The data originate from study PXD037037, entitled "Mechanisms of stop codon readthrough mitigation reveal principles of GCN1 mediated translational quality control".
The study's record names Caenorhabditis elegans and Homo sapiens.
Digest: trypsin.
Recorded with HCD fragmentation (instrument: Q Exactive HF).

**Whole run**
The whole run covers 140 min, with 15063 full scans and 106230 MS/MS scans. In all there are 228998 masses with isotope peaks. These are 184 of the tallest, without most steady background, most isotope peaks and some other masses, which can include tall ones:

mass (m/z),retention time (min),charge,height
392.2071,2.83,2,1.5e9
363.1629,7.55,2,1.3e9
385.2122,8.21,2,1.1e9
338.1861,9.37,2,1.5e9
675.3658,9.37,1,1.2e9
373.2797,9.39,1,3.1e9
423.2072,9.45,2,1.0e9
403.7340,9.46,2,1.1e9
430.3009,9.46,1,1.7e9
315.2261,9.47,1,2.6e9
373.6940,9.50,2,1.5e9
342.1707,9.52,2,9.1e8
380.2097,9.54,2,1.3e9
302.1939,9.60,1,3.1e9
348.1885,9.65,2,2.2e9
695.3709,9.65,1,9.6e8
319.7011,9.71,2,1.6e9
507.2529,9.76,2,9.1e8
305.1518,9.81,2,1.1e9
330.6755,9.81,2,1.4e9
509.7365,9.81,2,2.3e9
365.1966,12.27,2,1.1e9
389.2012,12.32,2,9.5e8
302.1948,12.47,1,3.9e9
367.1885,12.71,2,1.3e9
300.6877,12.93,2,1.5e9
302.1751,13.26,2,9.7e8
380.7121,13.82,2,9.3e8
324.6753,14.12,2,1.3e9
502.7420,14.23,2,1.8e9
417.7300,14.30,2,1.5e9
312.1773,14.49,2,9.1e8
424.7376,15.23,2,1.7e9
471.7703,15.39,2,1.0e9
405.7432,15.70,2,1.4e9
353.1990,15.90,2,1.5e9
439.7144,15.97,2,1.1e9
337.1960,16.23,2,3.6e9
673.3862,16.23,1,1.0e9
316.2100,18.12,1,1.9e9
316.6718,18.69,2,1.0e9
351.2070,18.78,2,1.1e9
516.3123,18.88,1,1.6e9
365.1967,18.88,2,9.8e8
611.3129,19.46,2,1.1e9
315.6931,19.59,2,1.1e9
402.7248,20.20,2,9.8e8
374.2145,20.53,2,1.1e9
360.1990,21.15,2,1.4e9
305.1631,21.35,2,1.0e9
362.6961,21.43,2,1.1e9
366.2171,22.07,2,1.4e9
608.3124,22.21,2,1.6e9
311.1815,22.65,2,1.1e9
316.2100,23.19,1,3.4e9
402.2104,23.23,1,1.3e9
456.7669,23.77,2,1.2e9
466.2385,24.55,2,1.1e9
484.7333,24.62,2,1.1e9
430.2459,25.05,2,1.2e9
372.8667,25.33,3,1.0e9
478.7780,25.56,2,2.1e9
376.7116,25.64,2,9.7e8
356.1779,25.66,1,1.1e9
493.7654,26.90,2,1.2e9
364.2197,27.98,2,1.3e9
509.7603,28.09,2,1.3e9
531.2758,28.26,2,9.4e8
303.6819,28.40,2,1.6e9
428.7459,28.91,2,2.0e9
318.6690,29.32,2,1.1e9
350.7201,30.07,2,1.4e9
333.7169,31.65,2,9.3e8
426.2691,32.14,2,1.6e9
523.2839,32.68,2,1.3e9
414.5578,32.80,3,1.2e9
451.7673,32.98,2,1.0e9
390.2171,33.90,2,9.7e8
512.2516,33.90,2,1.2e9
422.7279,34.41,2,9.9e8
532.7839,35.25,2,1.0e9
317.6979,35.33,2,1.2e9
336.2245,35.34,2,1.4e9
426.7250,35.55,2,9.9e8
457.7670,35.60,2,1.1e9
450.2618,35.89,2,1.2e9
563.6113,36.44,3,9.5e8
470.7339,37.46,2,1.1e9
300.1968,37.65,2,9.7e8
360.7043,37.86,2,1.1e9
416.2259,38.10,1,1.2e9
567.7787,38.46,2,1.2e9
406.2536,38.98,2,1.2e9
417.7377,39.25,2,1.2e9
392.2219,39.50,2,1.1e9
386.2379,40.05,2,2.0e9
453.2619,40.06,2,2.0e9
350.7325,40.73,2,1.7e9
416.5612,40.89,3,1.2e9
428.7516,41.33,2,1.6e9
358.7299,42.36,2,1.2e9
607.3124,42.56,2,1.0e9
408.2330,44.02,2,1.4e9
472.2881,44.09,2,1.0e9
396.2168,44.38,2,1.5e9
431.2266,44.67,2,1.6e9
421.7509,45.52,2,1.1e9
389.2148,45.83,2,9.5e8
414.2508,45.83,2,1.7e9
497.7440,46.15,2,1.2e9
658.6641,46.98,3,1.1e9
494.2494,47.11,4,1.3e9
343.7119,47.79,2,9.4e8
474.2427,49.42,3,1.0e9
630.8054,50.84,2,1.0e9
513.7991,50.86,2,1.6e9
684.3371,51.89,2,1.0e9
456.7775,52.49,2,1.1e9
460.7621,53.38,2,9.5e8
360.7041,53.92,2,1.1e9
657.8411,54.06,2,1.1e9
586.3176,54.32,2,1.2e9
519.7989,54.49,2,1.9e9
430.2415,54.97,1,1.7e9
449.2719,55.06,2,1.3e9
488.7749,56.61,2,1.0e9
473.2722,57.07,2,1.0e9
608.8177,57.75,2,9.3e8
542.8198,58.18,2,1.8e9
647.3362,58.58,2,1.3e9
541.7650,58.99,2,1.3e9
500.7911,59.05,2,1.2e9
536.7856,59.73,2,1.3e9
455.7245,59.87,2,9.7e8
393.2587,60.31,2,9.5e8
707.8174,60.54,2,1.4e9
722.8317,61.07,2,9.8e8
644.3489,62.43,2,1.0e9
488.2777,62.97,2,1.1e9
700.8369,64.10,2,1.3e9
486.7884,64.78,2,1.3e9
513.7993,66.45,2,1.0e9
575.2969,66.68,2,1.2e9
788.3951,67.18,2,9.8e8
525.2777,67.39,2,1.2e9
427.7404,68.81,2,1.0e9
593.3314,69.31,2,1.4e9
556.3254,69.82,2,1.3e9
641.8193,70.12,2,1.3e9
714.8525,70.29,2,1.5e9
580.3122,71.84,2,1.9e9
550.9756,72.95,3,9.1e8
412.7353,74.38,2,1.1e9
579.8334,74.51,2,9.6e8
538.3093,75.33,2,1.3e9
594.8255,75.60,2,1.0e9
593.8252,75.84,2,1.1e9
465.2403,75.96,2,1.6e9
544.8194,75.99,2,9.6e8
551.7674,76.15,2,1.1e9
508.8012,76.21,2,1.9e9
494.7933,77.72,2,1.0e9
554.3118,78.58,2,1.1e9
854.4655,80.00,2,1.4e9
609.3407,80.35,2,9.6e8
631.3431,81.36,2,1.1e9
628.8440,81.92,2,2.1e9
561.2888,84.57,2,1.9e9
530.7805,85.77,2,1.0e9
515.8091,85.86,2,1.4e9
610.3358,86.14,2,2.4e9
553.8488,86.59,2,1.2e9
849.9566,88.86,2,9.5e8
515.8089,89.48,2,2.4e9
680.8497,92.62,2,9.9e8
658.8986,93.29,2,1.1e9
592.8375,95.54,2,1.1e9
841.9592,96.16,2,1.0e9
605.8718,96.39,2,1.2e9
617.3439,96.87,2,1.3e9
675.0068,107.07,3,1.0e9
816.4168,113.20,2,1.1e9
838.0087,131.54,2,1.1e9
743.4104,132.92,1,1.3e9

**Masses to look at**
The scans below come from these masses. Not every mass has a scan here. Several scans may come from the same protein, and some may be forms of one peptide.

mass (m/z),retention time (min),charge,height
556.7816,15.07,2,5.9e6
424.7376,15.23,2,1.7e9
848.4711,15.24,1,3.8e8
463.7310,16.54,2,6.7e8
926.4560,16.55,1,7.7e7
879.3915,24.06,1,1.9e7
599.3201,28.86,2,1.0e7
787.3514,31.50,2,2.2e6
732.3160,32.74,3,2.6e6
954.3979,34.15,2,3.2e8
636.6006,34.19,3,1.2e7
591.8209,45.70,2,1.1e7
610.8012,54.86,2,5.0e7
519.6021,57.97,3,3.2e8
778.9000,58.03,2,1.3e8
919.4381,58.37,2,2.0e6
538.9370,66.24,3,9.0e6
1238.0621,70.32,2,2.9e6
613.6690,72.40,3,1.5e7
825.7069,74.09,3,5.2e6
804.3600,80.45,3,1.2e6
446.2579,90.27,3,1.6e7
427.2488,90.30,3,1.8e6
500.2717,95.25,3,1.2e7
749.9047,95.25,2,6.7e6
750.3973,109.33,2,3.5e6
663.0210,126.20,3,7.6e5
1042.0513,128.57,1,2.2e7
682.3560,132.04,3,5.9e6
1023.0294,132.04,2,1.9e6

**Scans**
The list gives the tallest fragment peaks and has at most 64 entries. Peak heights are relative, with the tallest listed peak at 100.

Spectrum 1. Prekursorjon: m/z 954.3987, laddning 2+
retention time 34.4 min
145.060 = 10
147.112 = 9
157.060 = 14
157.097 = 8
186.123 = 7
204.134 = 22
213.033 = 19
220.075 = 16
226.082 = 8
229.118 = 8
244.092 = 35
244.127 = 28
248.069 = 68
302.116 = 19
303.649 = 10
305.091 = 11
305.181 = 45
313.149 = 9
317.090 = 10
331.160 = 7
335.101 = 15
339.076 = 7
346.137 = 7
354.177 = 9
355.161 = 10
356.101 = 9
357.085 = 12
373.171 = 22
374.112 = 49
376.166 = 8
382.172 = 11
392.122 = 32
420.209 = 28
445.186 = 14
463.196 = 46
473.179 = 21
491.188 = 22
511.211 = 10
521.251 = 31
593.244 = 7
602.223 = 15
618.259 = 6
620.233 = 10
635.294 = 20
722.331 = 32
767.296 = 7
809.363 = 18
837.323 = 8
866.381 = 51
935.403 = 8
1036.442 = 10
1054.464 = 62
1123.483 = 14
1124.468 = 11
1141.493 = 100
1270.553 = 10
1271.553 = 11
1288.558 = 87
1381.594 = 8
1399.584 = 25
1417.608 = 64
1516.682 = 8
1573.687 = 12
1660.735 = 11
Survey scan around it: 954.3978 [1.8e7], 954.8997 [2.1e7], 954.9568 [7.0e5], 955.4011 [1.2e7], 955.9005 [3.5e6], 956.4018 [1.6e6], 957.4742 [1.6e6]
Candidate: SC[+57.0215]SGVEFSTSGSSNTDTGK
Reliability: 0.99
Close rivals: n/a
Assignments:
147.112,y1 +K
204.134,y2 +G
305.181,y3 +T
420.209,y4 +D
521.251,y5 +T
635.294,y6 +N
722.331,y7 +S
809.363,y8 +S
866.381,y9 +G
1054.464,y11 +TS
1141.493,y12 +S
1288.558,y13 +F
1417.608,y14 +E
1516.682,y15 +V
1573.687,y16 +G
1660.735,y17 +S
248.069,b2 +SC[+57.0215]
335.101,b3 +S
392.122,b4 +G
491.188,b5 +V
620.233,b6 +E
767.296,b7 +F
186.123,y2-H2O
935.403,y10-H2O
1036.442,y11-H2O
1123.483,y12-H2O
1124.468,y12-NH3
1270.553,y13-H2O
1271.553,y13-NH3
1399.584,y14-H2O
317.090,b3-H2O
374.112,b4-H2O
473.179,b5-H2O
602.223,b6-H2O
220.075,a2
463.196,a5
145.060,int(SG)
157.097,int(GV)
229.118,int(VE)
244.127,int(SGV)
305.091,int(C[+57.0215]SG)
346.137,int(GSSN)
373.171,int(SGVE)

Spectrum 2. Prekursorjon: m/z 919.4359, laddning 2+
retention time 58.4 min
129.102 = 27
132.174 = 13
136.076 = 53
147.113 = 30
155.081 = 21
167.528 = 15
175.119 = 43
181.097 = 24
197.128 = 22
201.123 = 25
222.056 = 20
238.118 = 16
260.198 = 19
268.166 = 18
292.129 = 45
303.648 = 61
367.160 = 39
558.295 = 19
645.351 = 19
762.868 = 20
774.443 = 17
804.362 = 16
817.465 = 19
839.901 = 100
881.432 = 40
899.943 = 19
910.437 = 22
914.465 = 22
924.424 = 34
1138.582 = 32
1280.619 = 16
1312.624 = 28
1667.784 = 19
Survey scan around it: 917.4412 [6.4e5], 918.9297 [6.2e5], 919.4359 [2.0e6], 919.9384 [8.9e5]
Candidate: no peptide assigned

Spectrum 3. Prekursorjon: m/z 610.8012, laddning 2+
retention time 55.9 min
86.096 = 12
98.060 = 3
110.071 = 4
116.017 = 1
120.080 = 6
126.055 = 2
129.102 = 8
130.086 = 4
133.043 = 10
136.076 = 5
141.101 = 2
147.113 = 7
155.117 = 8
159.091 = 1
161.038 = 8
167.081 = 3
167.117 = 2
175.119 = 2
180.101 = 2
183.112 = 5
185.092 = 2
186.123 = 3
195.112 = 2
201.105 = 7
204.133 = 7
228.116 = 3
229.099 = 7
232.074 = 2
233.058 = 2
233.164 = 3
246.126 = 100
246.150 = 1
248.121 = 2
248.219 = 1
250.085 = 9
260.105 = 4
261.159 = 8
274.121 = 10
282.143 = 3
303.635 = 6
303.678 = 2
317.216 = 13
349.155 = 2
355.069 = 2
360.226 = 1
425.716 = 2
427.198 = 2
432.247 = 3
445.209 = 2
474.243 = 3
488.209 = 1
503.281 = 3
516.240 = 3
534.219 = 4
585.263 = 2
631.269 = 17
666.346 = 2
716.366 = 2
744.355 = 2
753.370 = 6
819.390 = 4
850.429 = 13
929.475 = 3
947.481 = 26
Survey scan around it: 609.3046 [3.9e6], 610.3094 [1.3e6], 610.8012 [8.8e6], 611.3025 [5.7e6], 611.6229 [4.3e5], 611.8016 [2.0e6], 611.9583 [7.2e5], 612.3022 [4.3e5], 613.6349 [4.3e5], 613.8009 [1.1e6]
Candidate: C[+57.0215]IPPSYADLGK
Reliability: 0.99
Close rivals: n/a
Assignments:
147.113,y1 +K
204.133,y2 +G
317.216,y3 +L
432.247,y4 +D
503.281,y5 +A
666.346,y6 +Y
753.370,y7 +S
850.429,y8 +P
425.716,y8^2
947.481,y9 +P
474.243,y9^2
274.121,b2 +C[+57.0215]I
129.102,y1-H2O
130.086,y1-NH3
186.123,y2-H2O
929.475,y9-H2O
133.043,a1
246.126,a2
167.081,int(PS-H2O)
167.117,int(PP-CO)
185.092,int(PS)
195.112,int(PP)
282.143,int(PPS)
445.209,int(PPSY)
534.219,int(PSYAD)
631.269,int(PPSYAD)
86.096,imm(L/I)
136.076,imm(Y)

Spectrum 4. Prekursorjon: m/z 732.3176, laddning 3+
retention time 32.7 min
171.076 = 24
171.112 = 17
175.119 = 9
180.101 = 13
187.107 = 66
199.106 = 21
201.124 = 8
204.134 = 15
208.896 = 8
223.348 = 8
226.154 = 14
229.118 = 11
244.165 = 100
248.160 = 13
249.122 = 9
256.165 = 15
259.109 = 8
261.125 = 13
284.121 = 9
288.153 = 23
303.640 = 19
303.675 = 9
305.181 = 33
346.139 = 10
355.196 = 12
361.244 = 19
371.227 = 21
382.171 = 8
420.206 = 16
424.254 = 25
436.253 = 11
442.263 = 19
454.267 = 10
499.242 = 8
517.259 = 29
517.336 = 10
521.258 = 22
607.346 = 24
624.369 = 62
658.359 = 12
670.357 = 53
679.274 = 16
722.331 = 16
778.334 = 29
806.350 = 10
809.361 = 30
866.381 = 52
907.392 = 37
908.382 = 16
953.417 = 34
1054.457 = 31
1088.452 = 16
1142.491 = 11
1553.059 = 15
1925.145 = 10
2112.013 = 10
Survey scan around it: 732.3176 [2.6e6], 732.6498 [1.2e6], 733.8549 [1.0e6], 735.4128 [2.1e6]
Compared with scan 1, this peptide measures about 287.15 Da heavier. The peaks in common include scan 1's y2, y3, y4, y5, y7, y8 and y9. Moved by the same mass: that scan's b4 to 679.274 (b6 here), b5 to 778.334 (b7 here), b6 to 907.392 (b8 here), b7 to 1054.457 (b9 here).
Candidate: TK[+58.0055]SC[+57.0215]SGVEFSTSGSSNTDTGK
Reliability: 0.75
Close rivals: n/a
Assignments:
204.134,y2 +GK
305.181,y3 +T
420.206,y4 +D
521.258,y5 +T
722.331,y7 +SN
809.361,y8 +S
866.381,y9 +G
953.417,y10 +S
288.153,b2 +TK[+58.0055]
679.274,b6
778.334,b7 +V
907.392,b8 +E
1054.457,b9 +F
187.107,y2-NH3
259.109,b4-H2O^2

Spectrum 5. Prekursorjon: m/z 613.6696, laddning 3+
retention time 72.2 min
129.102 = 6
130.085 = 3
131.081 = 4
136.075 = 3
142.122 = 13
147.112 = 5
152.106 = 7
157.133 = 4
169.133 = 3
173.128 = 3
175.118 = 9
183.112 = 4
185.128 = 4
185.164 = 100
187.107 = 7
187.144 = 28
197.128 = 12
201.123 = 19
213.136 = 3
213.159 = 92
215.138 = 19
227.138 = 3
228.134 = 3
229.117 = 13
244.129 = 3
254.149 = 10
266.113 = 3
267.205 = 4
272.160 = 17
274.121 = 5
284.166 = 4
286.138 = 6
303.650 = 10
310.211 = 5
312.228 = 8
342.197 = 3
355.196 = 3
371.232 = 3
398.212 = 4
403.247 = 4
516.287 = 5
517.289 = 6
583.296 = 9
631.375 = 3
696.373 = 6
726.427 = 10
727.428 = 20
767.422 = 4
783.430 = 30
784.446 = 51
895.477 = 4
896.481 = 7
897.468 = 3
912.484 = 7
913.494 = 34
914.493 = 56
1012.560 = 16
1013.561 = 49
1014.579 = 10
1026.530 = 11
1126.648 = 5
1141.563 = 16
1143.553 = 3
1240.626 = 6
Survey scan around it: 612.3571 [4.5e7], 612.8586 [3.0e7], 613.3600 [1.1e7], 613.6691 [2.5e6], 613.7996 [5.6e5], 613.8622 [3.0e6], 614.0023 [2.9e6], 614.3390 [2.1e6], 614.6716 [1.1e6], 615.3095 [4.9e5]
Candidate: LTLSALVDGK[+58.0055]SINAGGHK
Reliability: 0.40
Close rivals: n/a
Assignments:
147.112,y1 +K
398.212,y4 +GGH
583.296,y6 +NA
696.373,y7 +I
1026.530,y10 +GK[+58.0055]S
1141.563,y11 +D
1240.626,y12 +V
215.138,b2 +LT
129.102,y1-H2O
130.085,y1-NH3
197.128,b2-H2O
310.211,b3-H2O
187.144,a2

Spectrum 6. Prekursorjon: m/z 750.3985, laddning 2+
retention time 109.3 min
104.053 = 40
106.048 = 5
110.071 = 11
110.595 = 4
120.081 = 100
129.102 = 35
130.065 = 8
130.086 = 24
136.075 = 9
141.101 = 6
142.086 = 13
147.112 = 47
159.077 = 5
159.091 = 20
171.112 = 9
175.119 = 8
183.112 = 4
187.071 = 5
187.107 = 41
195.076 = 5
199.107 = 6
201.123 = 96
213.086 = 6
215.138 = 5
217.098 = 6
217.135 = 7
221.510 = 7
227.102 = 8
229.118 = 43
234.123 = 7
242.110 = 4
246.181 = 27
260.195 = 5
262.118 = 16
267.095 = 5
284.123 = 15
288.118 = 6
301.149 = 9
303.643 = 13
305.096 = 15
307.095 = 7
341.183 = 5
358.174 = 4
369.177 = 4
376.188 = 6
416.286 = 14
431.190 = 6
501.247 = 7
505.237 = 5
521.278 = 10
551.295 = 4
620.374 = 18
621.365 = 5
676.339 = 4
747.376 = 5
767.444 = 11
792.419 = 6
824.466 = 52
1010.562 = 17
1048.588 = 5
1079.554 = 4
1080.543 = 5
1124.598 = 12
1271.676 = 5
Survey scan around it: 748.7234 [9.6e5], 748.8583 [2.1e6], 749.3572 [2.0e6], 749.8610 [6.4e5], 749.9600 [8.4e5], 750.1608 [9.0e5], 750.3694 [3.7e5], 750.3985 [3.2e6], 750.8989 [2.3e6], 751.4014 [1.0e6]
Candidate: DIFNK[+58.0055]GFGFGLVK
Reliability: 0.75
Close rivals: n/a
Assignments:
147.112,y1 +K
246.181,y2 +V
416.286,y4 +GL
620.374,y6 +GF
767.444,y7 +F
824.466,y8 +G
1010.562,y9 +K[+58.0055]
1124.598,y10 +N
1271.676,y11 +F
229.118,b2 +DI
376.188,b3 +F
129.102,y1-H2O
130.086,y1-NH3
358.174,b3-H2O
201.123,a2
171.112,int(GL)
234.123,int(FN-CO)
262.118,int(FN)
301.149,int(NK[+58.0055])
505.237,int(FNK[+58.0055]G)
120.081,imm(F)

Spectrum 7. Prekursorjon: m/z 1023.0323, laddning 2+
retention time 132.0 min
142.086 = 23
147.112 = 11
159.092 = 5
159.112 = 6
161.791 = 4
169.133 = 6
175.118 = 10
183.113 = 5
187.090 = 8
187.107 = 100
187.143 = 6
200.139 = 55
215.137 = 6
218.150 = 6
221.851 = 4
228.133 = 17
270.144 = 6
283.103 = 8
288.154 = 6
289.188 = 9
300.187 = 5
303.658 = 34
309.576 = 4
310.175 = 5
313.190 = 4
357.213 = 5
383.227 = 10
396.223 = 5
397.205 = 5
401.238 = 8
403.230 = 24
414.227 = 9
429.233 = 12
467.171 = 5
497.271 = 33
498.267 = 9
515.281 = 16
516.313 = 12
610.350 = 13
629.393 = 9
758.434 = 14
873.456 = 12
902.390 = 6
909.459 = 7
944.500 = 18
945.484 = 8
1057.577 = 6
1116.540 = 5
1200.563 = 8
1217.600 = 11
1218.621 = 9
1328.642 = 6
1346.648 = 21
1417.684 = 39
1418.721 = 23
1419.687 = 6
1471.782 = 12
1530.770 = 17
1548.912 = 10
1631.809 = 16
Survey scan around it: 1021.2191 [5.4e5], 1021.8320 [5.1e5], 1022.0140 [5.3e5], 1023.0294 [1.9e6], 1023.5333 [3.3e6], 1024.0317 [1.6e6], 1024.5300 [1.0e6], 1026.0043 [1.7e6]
Candidate: NIK[+58.0055]TIAEC[+57.0215]LADELINAAK
Reliability: 0.75
Close rivals: n/a
Assignments:
147.112,y1 +K
218.150,y2 +A
289.188,y3 +A
403.230,y4 +N
516.313,y5 +I
629.393,y6 +L
758.434,y7 +E
873.456,y8 +D
944.500,y9 +A
1057.577,y10 +L
1217.600,y11 +C[+57.0215]
1346.648,y12 +E
1417.684,y13 +A
1530.770,y14 +I
1631.809,y15 +T
909.459,y16^2 +K[+58.0055]
228.133,b2 +NI
414.227,b3 +K[+58.0055]
515.281,b4 +T
1200.563,y11-NH3
1328.642,y12-H2O
396.223,b3-H2O
397.205,b3-NH3
497.271,b4-H2O
610.350,b5-H2O
200.139,a2
187.143,int(TI-CO)
215.137,int(TI)
270.144,int(K[+58.0055]T-H2O)
288.154,int(K[+58.0055]T)
300.187,int(IK[+58.0055])
383.227,int(IK[+58.0055]T-H2O)
401.238,int(IK[+58.0055]T)

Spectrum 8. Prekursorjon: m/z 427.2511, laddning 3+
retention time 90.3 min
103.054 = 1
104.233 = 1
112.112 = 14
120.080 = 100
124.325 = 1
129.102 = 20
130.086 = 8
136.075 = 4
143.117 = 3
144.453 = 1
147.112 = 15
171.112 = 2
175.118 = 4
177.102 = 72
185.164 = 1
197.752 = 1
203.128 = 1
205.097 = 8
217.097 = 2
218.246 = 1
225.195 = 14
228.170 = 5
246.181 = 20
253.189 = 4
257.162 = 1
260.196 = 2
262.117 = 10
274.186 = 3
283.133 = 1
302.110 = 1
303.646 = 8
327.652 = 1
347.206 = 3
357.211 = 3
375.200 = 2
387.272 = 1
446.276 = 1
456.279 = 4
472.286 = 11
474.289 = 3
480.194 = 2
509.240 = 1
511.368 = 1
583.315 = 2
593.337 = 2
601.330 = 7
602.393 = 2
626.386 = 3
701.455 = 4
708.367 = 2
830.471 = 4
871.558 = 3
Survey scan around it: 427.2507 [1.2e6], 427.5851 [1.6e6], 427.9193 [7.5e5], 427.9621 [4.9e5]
Candidate: GFGFGLVKLDVK
Reliability: 0.99
Close rivals: n/a
Assignments:
147.112,y1 +K
246.181,y2 +V
474.289,y4 +LD
602.393,y5 +K
701.455,y6 +V
871.558,y8 +GL
205.097,b2 +GF
262.117,b3 +G
129.102,y1-H2O
130.086,y1-NH3
228.170,y2-H2O
456.279,y4-H2O
177.102,a2
143.117,int(GL-CO)
171.112,int(GL)
357.211,int(KLD)
375.200,int(GFGL)
120.080,imm(F)

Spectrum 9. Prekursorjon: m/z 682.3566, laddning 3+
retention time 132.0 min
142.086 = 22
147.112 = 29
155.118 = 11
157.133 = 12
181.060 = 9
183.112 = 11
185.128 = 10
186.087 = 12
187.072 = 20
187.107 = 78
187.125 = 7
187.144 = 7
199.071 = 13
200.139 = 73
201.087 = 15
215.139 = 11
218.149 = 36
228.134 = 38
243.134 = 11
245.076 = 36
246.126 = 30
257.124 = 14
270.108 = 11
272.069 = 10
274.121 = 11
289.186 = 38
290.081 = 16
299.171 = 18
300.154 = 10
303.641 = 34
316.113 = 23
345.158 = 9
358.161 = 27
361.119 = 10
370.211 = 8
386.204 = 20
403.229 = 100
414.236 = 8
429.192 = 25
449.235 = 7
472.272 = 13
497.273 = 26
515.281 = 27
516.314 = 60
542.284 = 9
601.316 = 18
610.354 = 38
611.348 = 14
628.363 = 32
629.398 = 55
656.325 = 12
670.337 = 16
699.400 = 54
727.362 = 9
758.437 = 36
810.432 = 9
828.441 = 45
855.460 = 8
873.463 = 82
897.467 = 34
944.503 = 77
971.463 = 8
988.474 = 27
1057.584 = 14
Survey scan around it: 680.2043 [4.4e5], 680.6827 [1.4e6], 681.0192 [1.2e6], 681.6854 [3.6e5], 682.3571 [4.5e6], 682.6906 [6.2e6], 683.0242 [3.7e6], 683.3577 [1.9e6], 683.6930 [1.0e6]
Candidate: NIK[+58.0055]TIAEC[+57.0215]LADELINAAK
Reliability: 0.75
Close rivals: n/a
Assignments:
147.112,y1 +K
218.149,y2 +A
289.186,y3 +A
403.229,y4 +N
516.314,y5 +I
629.398,y6 +L
758.437,y7 +E
873.463,y8 +D
944.503,y9 +A
1057.584,y10 +L
228.134,b2 +NI
414.236,b3 +K[+58.0055]
515.281,b4 +T
628.363,b5 +I
699.400,b6 +A
828.441,b7 +E
988.474,b8 +C[+57.0215]
386.204,y4-NH3
855.460,y8-H2O
497.273,b4-H2O
610.354,b5-H2O
810.432,b7-H2O
200.139,a2
157.133,int(IA-CO)
185.128,int(IA)
186.087,int(NA)
187.072,int(AD)
187.144,int(TI-CO)
201.087,int(AE)
215.139,int(TI)
243.134,int(EL)
245.076,int(DE)
246.126,int(C[+57.0215]L-CO)
257.124,int(NAA)
272.069,int(EC[+57.0215]-H2O)
274.121,int(C[+57.0215]L)
290.081,int(EC[+57.0215])
299.171,int(INA)
300.154,int(LAD)
316.113,int(ADE)
345.158,int(C[+57.0215]LA)
358.161,int(DEL)
361.119,int(AEC[+57.0215])
472.272,int(K[+58.0055]TIA)

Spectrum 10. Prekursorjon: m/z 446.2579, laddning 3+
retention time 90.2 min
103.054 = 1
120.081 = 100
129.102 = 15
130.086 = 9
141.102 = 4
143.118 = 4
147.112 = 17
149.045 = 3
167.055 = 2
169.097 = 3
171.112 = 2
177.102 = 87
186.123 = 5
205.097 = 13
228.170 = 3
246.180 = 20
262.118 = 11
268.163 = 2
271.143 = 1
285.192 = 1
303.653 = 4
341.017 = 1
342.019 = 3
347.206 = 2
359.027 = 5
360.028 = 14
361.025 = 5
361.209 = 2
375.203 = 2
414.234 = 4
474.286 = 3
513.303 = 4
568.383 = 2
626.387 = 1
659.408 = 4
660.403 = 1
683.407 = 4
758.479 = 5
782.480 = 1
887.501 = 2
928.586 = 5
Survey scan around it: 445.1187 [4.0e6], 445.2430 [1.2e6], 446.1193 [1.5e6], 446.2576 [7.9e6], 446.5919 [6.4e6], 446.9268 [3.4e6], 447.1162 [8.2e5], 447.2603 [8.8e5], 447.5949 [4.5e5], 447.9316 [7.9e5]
Compared with scan 8, this peptide measures about 57.02 Da heavier. The peaks in common include that scan's b2, b3, y1, y2 and y4. Moved by the same mass: that scan's y5 to 659.408, y6 to 758.479, y8 to 928.586.
Candidate: GFGFGLVK[+57.0215]LDVK
Reliability: 0.90
Close rivals: n/a
Assignments:
147.112,y1 +K
246.180,y2 +V
361.209,y3 +D
474.286,y4 +L
659.408,y5 +K[+57.0215]
758.479,y6 +V
928.586,y8 +GL
205.097,b2 +GF
262.118,b3 +G
129.102,y1-H2O
130.086,y1-NH3
228.170,y2-H2O
177.102,a2
143.118,int(GL-CO)
171.112,int(GL)
285.192,int(VK[+57.0215])
375.203,int(GFGL)
414.234,int(K[+57.0215]LD)
513.303,int(VK[+57.0215]LD)
120.081,imm(F)

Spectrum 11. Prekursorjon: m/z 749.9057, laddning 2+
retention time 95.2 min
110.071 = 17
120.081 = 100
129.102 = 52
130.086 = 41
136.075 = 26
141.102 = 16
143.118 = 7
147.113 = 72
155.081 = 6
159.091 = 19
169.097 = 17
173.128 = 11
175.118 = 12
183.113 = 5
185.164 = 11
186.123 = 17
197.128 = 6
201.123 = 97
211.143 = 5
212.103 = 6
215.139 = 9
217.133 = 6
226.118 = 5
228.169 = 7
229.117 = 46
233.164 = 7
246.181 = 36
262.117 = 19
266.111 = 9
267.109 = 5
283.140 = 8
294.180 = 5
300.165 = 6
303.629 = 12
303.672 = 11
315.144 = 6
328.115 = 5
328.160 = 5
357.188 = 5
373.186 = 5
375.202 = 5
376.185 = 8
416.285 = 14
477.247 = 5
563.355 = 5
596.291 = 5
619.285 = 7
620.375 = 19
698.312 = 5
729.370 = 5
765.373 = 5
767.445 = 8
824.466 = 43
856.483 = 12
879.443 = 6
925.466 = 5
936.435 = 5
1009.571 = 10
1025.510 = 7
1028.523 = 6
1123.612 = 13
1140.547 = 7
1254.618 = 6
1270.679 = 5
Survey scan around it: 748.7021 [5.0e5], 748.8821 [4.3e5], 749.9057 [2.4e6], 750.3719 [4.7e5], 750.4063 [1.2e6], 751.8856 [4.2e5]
Candidate: DIFNK[+57.0215]GFGFGLVK
Reliability: 0.90
Close rivals: n/a
Assignments:
147.113,y1 +K
246.181,y2 +V
416.285,y4 +GL
563.355,y5 +F
620.375,y6 +G
767.445,y7 +F
824.466,y8 +G
1009.571,y9 +K[+57.0215]
1123.612,y10 +N
1270.679,y11 +F
229.117,b2 +DI
376.185,b3 +F
879.443,b7
1140.547,b10 +GFG
129.102,y1-H2O
130.086,y1-NH3
228.169,y2-H2O
201.123,a2
262.117,int(FN)
300.165,int(NK[+57.0215])
357.188,int(NK[+57.0215]G)
375.202,int(IFN)
120.081,imm(F)

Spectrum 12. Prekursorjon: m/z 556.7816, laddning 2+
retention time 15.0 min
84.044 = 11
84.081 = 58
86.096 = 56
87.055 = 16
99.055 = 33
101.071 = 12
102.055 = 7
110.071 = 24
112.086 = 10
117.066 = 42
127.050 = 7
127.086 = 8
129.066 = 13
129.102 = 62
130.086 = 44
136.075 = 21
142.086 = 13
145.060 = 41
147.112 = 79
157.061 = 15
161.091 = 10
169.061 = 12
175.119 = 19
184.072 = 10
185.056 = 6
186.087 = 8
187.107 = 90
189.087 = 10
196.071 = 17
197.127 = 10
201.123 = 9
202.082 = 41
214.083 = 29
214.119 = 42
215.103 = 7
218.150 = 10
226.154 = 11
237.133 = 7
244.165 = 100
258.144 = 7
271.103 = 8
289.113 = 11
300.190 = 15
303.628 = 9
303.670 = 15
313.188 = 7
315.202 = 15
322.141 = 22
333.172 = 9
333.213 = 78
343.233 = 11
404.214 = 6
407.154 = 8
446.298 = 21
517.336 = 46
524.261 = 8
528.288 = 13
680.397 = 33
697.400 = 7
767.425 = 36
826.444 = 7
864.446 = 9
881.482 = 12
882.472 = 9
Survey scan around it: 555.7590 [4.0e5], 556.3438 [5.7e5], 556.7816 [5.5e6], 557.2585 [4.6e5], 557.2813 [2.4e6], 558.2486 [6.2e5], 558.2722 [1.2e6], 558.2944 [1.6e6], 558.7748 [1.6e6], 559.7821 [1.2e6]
Candidate: GSSNSYAIK[+58.0055]K
Reliability: 0.75
Close rivals: n/a
Assignments:
147.112,y1 +K
333.213,y2 +K[+58.0055]
446.298,y3 +I
517.336,y4 +A
680.397,y5 +Y
767.425,y6 +S
881.482,y7 +N
145.060,b2 +GS
129.102,y1-H2O
130.086,y1-NH3
315.202,y2-H2O
864.446,y7-NH3
127.050,b2-H2O
214.083,b3-H2O
117.066,a2
271.103,int(SSN-H2O)
289.113,int(SSN)
322.141,int(SYA)
84.081,imm(K-NH3)
86.096,imm(L/I)
87.055,imm(N)
136.075,imm(Y)

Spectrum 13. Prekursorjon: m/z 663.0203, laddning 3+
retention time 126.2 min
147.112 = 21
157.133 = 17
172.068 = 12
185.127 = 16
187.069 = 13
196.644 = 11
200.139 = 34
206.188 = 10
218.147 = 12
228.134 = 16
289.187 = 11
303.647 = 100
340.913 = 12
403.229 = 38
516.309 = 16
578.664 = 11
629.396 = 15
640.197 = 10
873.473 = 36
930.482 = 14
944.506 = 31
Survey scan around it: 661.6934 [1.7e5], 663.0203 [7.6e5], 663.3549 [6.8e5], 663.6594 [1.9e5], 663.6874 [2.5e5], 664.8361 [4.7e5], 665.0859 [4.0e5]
Candidate: NIKTIAEC[+57.0215]LADELINAAK
Reliability: 0.99
Close rivals: n/a
Assignments:
147.112,y1 +K
218.147,y2 +A
289.187,y3 +A
403.229,y4 +N
516.309,y5 +I
629.396,y6 +L
873.473,y8 +DE
944.506,y9 +A
228.134,b2 +NI
930.482,b8
200.139,a2
157.133,int(IA-CO)
185.127,int(IA)
187.069,int(AD)

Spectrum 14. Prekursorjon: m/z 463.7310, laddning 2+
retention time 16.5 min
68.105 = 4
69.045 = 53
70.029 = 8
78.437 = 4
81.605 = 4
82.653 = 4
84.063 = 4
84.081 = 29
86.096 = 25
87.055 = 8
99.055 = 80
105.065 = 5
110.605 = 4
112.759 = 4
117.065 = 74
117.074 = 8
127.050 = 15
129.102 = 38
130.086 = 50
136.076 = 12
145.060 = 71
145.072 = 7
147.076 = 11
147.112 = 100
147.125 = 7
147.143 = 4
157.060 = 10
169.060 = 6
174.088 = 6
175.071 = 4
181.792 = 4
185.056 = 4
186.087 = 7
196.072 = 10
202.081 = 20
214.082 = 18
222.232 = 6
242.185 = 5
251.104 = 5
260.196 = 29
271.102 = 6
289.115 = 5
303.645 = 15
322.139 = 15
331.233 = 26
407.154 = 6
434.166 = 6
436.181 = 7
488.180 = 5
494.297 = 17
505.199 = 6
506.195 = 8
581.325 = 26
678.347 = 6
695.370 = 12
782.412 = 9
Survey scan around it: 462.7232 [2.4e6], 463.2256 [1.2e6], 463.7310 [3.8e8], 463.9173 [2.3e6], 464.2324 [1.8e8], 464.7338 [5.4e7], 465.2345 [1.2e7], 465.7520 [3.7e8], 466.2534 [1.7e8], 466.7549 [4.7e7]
Candidate: GSSNSYAIK
Reliability: 0.99
Close rivals: n/a
Assignments:
147.112,y1 +K
260.196,y2 +I
331.233,y3 +A
494.297,y4 +Y
581.325,y5 +S
695.370,y6 +N
145.060,b2 +GS
129.102,y1-H2O
130.086,y1-NH3
242.185,y2-H2O
678.347,y6-NH3
127.050,b2-H2O
214.082,b3-H2O
117.065,a2
147.076,int(SS-CO)
157.060,int(SS-H2O)
174.088,int(SN-CO)
175.071,int(SS)
202.081,int(SN)
251.104,int(SY)
271.102,int(SSN-H2O)
289.115,int(SSN)
322.139,int(SYA)
436.181,int(NSYA)
84.081,imm(K-NH3)
86.096,imm(L/I)
87.055,imm(N)
136.076,imm(Y)

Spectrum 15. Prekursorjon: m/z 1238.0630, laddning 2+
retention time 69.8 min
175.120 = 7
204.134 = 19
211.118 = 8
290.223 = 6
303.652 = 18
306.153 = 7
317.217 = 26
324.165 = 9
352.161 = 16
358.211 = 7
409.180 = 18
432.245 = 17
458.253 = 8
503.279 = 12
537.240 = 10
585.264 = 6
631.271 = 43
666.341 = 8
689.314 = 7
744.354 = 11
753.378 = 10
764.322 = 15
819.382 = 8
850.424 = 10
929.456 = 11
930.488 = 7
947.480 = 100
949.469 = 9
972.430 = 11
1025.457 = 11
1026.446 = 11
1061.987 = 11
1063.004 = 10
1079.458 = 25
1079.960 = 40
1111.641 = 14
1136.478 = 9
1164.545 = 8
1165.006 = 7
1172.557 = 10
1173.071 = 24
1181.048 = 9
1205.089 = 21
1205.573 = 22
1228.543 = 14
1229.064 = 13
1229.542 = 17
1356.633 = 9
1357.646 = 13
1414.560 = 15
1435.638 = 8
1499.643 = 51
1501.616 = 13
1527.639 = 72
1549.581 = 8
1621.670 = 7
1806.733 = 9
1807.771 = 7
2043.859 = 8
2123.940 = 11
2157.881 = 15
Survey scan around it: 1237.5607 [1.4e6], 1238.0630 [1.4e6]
Candidate: not identified

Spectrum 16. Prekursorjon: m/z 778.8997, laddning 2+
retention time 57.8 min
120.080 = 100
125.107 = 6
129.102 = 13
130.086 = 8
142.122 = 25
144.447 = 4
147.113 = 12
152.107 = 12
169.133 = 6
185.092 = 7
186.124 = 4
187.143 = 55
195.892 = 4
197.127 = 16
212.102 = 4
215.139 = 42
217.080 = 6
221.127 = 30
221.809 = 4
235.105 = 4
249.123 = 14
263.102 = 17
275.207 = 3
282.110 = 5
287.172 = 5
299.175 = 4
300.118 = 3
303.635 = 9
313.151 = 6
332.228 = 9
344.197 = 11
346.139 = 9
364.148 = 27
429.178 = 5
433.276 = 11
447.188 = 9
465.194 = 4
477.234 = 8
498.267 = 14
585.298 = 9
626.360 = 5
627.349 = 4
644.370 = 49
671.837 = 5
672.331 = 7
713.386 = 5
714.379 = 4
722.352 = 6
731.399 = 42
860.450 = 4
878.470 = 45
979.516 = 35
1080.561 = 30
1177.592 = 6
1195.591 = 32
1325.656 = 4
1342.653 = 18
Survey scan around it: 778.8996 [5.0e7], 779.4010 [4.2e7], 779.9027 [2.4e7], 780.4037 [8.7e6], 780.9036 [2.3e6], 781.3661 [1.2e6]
Candidate: LTFDTTFSPNTGKK
Reliability: 0.99
Close rivals: n/a
Assignments:
147.113,y1 +K
275.207,y2 +K
332.228,y3 +G
433.276,y4 +T
644.370,y6 +PN
731.399,y7 +S
878.470,y8 +F
979.516,y9 +T
1080.561,y10 +T
1195.591,y11 +D
1342.653,y12 +F
671.837,y12^2
722.352,y13^2 +T
215.139,b2 +LT
477.234,b4 +FD
129.102,y1-H2O
130.086,y1-NH3
626.360,y6-H2O
627.349,y6-NH3
713.386,y7-H2O
714.379,y7-NH3
860.450,y8-H2O
1177.592,y11-H2O
197.127,b2-H2O
344.197,b3-H2O
187.143,a2
185.092,int(SP)
186.124,int(GK)
212.102,int(PN)
217.080,int(DT)
221.127,int(TF-CO)
235.105,int(FS)
249.123,int(TF)
263.102,int(FD)
287.172,int(TGK)
313.151,int(PNT)
346.139,int(TFD-H2O)
364.148,int(TFD)
465.194,int(TFDT)
498.267,int(PNTGK)
120.080,imm(F)

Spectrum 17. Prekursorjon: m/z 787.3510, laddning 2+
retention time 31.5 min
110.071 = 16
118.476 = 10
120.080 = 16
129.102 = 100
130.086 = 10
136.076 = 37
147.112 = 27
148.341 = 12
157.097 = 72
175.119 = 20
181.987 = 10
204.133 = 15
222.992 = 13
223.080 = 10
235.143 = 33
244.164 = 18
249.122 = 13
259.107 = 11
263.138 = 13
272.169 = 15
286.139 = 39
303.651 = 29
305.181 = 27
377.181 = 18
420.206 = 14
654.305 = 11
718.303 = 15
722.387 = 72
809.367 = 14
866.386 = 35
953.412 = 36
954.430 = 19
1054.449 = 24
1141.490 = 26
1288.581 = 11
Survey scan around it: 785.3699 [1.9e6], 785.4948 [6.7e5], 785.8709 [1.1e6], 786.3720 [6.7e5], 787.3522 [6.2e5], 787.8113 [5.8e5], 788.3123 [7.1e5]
Compared with scan 1, the neutral mass is about 334.10 Da lighter. Shared peaks include scan 1's y1, y2, y3, y4, y8, y9, y11 and y12. Shifted by that mass: scan 1's b5 to 157.097 (b2 here), b6 to 286.139 (b3 here).
Candidate: GVEFSTSGSSNTDTGK
Reliability: 0.99
Close rivals: n/a
Assignments:
147.112,y1 +K
204.133,y2 +G
305.181,y3 +T
420.206,y4 +D
809.367,y8
866.386,y9 +G
953.412,y10 +S
1054.449,y11 +T
1141.490,y12 +S
157.097,b2 +GV
286.139,b3 +E
130.086,y1-NH3
129.102,a2
120.080,imm(F)

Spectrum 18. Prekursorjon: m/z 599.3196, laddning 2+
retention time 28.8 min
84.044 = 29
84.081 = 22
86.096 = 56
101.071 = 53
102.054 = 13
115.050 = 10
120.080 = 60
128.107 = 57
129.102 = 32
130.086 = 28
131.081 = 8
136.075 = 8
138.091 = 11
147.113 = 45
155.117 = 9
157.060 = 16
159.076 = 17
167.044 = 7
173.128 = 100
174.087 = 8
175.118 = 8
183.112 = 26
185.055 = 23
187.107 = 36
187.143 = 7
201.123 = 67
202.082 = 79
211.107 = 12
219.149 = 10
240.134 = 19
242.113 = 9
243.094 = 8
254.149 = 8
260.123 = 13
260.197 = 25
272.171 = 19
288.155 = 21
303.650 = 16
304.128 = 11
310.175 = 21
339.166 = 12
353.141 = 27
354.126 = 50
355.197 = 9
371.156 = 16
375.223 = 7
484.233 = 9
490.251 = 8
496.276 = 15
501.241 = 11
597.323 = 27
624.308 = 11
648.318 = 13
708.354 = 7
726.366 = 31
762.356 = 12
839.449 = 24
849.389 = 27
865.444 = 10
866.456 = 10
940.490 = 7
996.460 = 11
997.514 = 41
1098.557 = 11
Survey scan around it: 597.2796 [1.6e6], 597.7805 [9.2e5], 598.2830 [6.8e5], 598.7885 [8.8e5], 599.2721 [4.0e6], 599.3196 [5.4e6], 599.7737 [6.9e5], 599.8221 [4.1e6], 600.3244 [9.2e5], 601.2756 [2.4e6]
Candidate: VTGTLETK[+58.0055]YK
Reliability: 0.75
Close rivals: n/a
Assignments:
147.113,y1 +K
310.175,y2 +Y
496.276,y3 +K[+58.0055]
597.323,y4 +T
726.366,y5 +E
839.449,y6 +L
940.490,y7 +T
997.514,y8 +G
1098.557,y9 +T
201.123,b2 +VT
129.102,y1-H2O
130.086,y1-NH3
708.354,y5-H2O
183.112,b2-H2O
240.134,b3-H2O
173.128,a2
242.113,int(TGT-H2O)
260.123,int(TGT)
84.044,imm(E-H2O)
84.081,imm(K-NH3)
86.096,imm(L/I)
102.054,imm(E)
136.075,imm(Y)

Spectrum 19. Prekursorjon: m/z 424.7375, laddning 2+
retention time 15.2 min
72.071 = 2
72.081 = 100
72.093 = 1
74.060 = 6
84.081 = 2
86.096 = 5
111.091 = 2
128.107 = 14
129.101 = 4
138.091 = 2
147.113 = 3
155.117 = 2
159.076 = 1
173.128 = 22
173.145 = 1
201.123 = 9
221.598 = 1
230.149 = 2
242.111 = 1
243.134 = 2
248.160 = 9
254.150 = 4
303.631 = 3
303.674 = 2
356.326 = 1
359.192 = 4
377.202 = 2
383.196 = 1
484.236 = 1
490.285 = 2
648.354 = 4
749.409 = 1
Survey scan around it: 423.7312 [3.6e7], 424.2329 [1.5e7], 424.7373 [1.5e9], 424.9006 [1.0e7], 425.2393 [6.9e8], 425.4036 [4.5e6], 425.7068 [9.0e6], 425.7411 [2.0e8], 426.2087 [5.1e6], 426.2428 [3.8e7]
Candidate: VTGTLETK
Reliability: 0.99
Close rivals: n/a
Assignments:
147.113,y1 +K
248.160,y2 +T
377.202,y3 +E
490.285,y4 +L
648.354,y6 +GT
749.409,y7 +T
201.123,b2 +VT
359.192,b4 +GT
129.101,y1-H2O
173.128,a2
230.149,a3
159.076,int(TG)
243.134,int(LE)
72.081,imm(V)
74.060,imm(T)
84.081,imm(K-NH3)
86.096,imm(L/I)

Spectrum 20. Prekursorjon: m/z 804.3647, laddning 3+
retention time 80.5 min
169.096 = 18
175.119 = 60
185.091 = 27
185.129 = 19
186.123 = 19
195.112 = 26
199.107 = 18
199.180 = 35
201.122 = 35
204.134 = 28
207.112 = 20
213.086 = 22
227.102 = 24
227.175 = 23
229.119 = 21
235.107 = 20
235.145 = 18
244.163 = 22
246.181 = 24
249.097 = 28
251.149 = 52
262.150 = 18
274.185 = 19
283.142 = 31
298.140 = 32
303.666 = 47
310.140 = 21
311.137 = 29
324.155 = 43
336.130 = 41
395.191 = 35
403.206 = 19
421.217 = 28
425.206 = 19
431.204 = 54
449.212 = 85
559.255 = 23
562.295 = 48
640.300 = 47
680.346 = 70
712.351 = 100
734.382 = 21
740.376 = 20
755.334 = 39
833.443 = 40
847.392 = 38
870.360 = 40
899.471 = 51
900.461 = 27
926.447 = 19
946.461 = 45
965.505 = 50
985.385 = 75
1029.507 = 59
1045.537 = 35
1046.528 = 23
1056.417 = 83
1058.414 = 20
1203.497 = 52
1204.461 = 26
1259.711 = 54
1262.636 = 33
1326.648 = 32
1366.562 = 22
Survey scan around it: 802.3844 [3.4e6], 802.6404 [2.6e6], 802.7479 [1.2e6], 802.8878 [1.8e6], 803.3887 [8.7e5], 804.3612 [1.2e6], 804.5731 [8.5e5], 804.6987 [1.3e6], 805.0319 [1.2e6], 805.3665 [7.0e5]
Candidate: DPPPPGTQGVVYFADDDNTYSR
Reliability: 0.99
Close rivals: n/a
Assignments:
175.119,y1 +R
262.150,y2 +S
425.206,y3 +Y
640.300,y5 +NT
755.334,y6 +D
870.360,y7 +D
985.385,y8 +D
1056.417,y9 +A
1203.497,y10 +F
1366.562,y11 +Y
213.086,b2 +DP
310.140,b3 +P
847.392,b9
946.461,b10 +V
1045.537,b11 +V
185.091,a2

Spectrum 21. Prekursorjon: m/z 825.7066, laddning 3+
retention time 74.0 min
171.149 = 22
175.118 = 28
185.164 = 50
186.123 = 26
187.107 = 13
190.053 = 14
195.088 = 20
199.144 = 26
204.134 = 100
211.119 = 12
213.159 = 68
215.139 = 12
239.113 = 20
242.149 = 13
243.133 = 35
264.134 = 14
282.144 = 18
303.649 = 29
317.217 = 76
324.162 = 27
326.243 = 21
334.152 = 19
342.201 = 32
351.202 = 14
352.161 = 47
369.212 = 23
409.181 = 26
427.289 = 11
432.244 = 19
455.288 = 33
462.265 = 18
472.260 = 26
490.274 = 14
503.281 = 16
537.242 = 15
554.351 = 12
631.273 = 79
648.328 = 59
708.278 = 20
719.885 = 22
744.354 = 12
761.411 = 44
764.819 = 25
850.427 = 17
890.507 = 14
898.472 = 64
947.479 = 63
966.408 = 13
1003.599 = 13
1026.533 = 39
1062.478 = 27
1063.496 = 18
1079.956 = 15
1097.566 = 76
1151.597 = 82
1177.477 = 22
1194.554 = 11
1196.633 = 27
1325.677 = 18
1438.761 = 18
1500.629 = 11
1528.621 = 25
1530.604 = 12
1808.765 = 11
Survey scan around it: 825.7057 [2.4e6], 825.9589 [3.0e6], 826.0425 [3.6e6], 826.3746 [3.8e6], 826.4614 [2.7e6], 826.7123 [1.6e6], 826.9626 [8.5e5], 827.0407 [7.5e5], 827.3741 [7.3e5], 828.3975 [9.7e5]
Candidate: no peptide assigned

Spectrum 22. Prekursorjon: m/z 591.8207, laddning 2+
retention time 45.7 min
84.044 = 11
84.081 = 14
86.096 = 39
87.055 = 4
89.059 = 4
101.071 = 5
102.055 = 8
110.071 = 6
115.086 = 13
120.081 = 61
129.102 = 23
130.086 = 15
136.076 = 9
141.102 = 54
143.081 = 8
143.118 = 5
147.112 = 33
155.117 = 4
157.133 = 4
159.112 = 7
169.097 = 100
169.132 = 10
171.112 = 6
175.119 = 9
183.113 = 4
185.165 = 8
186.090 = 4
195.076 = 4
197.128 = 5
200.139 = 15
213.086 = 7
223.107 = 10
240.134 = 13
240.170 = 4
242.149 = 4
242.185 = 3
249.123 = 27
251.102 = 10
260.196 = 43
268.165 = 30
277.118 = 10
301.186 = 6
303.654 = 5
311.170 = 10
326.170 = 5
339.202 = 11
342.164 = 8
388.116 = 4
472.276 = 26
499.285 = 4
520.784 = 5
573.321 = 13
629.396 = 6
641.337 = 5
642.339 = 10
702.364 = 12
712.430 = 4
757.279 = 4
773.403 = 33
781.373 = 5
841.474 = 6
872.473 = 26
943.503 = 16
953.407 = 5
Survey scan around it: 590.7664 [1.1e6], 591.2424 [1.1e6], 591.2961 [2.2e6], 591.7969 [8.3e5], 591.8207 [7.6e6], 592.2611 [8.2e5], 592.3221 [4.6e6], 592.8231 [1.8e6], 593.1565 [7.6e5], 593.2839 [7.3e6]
Candidate: AAPAVAETPDIK
Reliability: 0.99
Close rivals: n/a
Assignments:
147.112,y1 +K
260.196,y2 +I
472.276,y4 +PD
573.321,y5 +T
702.364,y6 +E
773.403,y7 +A
872.473,y8 +V
943.503,y9 +A
520.784,y10^2 +P
143.081,b2 +AA
240.134,b3 +P
311.170,b4 +A
129.102,y1-H2O
130.086,y1-NH3
242.185,y2-H2O
115.086,a2
242.149,int(AVA)
268.165,int(PAV)
326.170,int(PDI)
339.202,int(APAV)
84.044,imm(E-H2O)
84.081,imm(K-NH3)
86.096,imm(L/I)
102.055,imm(E)

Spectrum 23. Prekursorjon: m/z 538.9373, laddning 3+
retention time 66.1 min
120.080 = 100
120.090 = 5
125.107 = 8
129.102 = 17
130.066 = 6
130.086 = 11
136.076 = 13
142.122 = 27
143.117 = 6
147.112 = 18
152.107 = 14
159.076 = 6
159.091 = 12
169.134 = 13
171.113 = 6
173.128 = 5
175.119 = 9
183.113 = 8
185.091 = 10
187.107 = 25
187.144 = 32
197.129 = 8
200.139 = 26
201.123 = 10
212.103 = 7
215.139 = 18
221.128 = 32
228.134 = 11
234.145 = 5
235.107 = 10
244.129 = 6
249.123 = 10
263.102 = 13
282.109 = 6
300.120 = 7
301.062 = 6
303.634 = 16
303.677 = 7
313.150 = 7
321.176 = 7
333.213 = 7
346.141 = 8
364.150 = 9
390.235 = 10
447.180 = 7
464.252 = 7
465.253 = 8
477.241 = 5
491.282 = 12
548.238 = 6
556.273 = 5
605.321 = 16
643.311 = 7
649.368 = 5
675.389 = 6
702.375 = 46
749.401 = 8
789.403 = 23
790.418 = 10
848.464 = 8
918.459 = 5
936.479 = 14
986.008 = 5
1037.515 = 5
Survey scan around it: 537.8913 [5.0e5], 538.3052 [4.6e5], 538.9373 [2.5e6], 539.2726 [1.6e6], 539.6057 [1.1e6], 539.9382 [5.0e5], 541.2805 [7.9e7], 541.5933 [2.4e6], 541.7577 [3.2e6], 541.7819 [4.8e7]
Compared with scan 16, this peptide measures about 58.01 Da heavier. Recurring here: that scan's b2, b4 and y1. Shifted by that mass: scan 16's y2 to 333.213, y3 to 390.235, y4 to 491.282, y6 to 702.375, y7 to 789.403.
Candidate: LTFDTTFSPNTGK[+58.0055]K
Reliability: 0.75
Close rivals: n/a
Assignments:
147.112,y1 +K
333.213,y2 +K[+58.0055]
390.235,y3 +G
491.282,y4 +T
605.321,y5 +N
702.375,y6 +P
789.403,y7 +S
936.479,y8 +F
1037.515,y9 +T
215.139,b2 +LT
477.241,b4 +FD
129.102,y1-H2O
130.086,y1-NH3
187.107,y3-NH3^2
918.459,y8-H2O
197.129,b2-H2O
187.144,a2
159.076,int(TG)
185.091,int(SP)
212.103,int(PN)
221.128,int(TF-CO)
235.107,int(FS)
244.129,int(GK[+58.0055])
249.123,int(TF)
263.102,int(FD)
313.150,int(PNT)
346.141,int(TFD-H2O)
364.150,int(TFD)
556.273,int(PNTGK[+58.0055])
120.080,imm(F)

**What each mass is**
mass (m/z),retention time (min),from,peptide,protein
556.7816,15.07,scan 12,GSSNSYAIK[+58.0055]K (uncertain),"RPS5 (or a close relative), if the peptide is right"
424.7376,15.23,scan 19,VTGTLETK,VDAC2
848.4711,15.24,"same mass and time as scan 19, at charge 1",VTGTLETK,VDAC2
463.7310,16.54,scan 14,GSSNSYAIK,RPS5 (or a close relative)
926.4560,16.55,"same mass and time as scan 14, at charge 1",GSSNSYAIK,RPS5 (or a close relative)
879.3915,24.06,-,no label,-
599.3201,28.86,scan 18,VTGTLETK[+58.0055]YK (uncertain),"VDAC2, if the peptide is right"
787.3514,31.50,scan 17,GVEFSTSGSSNTDTGK,VDAC2
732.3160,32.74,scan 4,TK[+58.0055]SC[+57.0215]SGVEFSTSGSSNTDTGK (uncertain),"VDAC2, if the peptide is right"
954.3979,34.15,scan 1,SC[+57.0215]SGVEFSTSGSSNTDTGK,VDAC2
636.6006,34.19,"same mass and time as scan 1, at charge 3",SC[+57.0215]SGVEFSTSGSSNTDTGK,VDAC2
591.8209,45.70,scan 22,AAPAVAETPDIK,RPS5
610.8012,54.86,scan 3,C[+57.0215]IPPSYADLGK,VDAC2
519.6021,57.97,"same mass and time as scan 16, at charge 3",LTFDTTFSPNTGKK,VDAC2
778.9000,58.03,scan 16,LTFDTTFSPNTGKK,VDAC2
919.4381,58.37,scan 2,no label,-
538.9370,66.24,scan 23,LTFDTTFSPNTGK[+58.0055]K (uncertain),"VDAC2, if the peptide is right"
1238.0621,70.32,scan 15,no label,-
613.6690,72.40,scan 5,LTLSALVDGK[+58.0055]SINAGGHK (only a guess),"VDAC2, if the peptide is right"
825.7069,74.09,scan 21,no label,-
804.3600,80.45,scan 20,DPPPPGTQGVVYFADDDNTYSR,B3GAT3
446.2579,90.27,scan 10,GFGFGLVK[+57.0215]LDVK,VDAC2
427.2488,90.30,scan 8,GFGFGLVKLDVK,VDAC2
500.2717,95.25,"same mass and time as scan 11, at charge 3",DIFNK[+57.0215]GFGFGLVK,VDAC2
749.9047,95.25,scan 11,DIFNK[+57.0215]GFGFGLVK,VDAC2
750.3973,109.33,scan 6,DIFNK[+58.0055]GFGFGLVK (uncertain),"VDAC2, if the peptide is right"
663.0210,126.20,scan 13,NIKTIAEC[+57.0215]LADELINAAK,RPS5
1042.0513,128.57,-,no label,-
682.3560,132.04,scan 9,NIK[+58.0055]TIAEC[+57.0215]LADELINAAK (uncertain),"RPS5, if the peptide is right"
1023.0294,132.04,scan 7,NIK[+58.0055]TIAEC[+57.0215]LADELINAAK (uncertain),"RPS5, if the peptide is right"

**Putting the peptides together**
- Scans 1, 3, 8, 10, 11, 16, 17 and 19: 7 peptides of Non-selective voltage-gated ion channel VDAC2 (VDAC2, P45880, Homo sapiens). These scans cover residues 13-23, 27-43, 46-72 and 108-121 of its 294 residues. Scans 4, 5, 6, 18 and 23 may belong here too.
- Scans 13, 14 and 22: 3 peptides of Small ribosomal subunit protein uS7 (RPS5, P46782, Homo sapiens). These scans cover residues 7-18 and 165-191 of its 204 residues. 1 of the peptides could also come from a close relative. Scans 7, 9 and 12 may belong here too.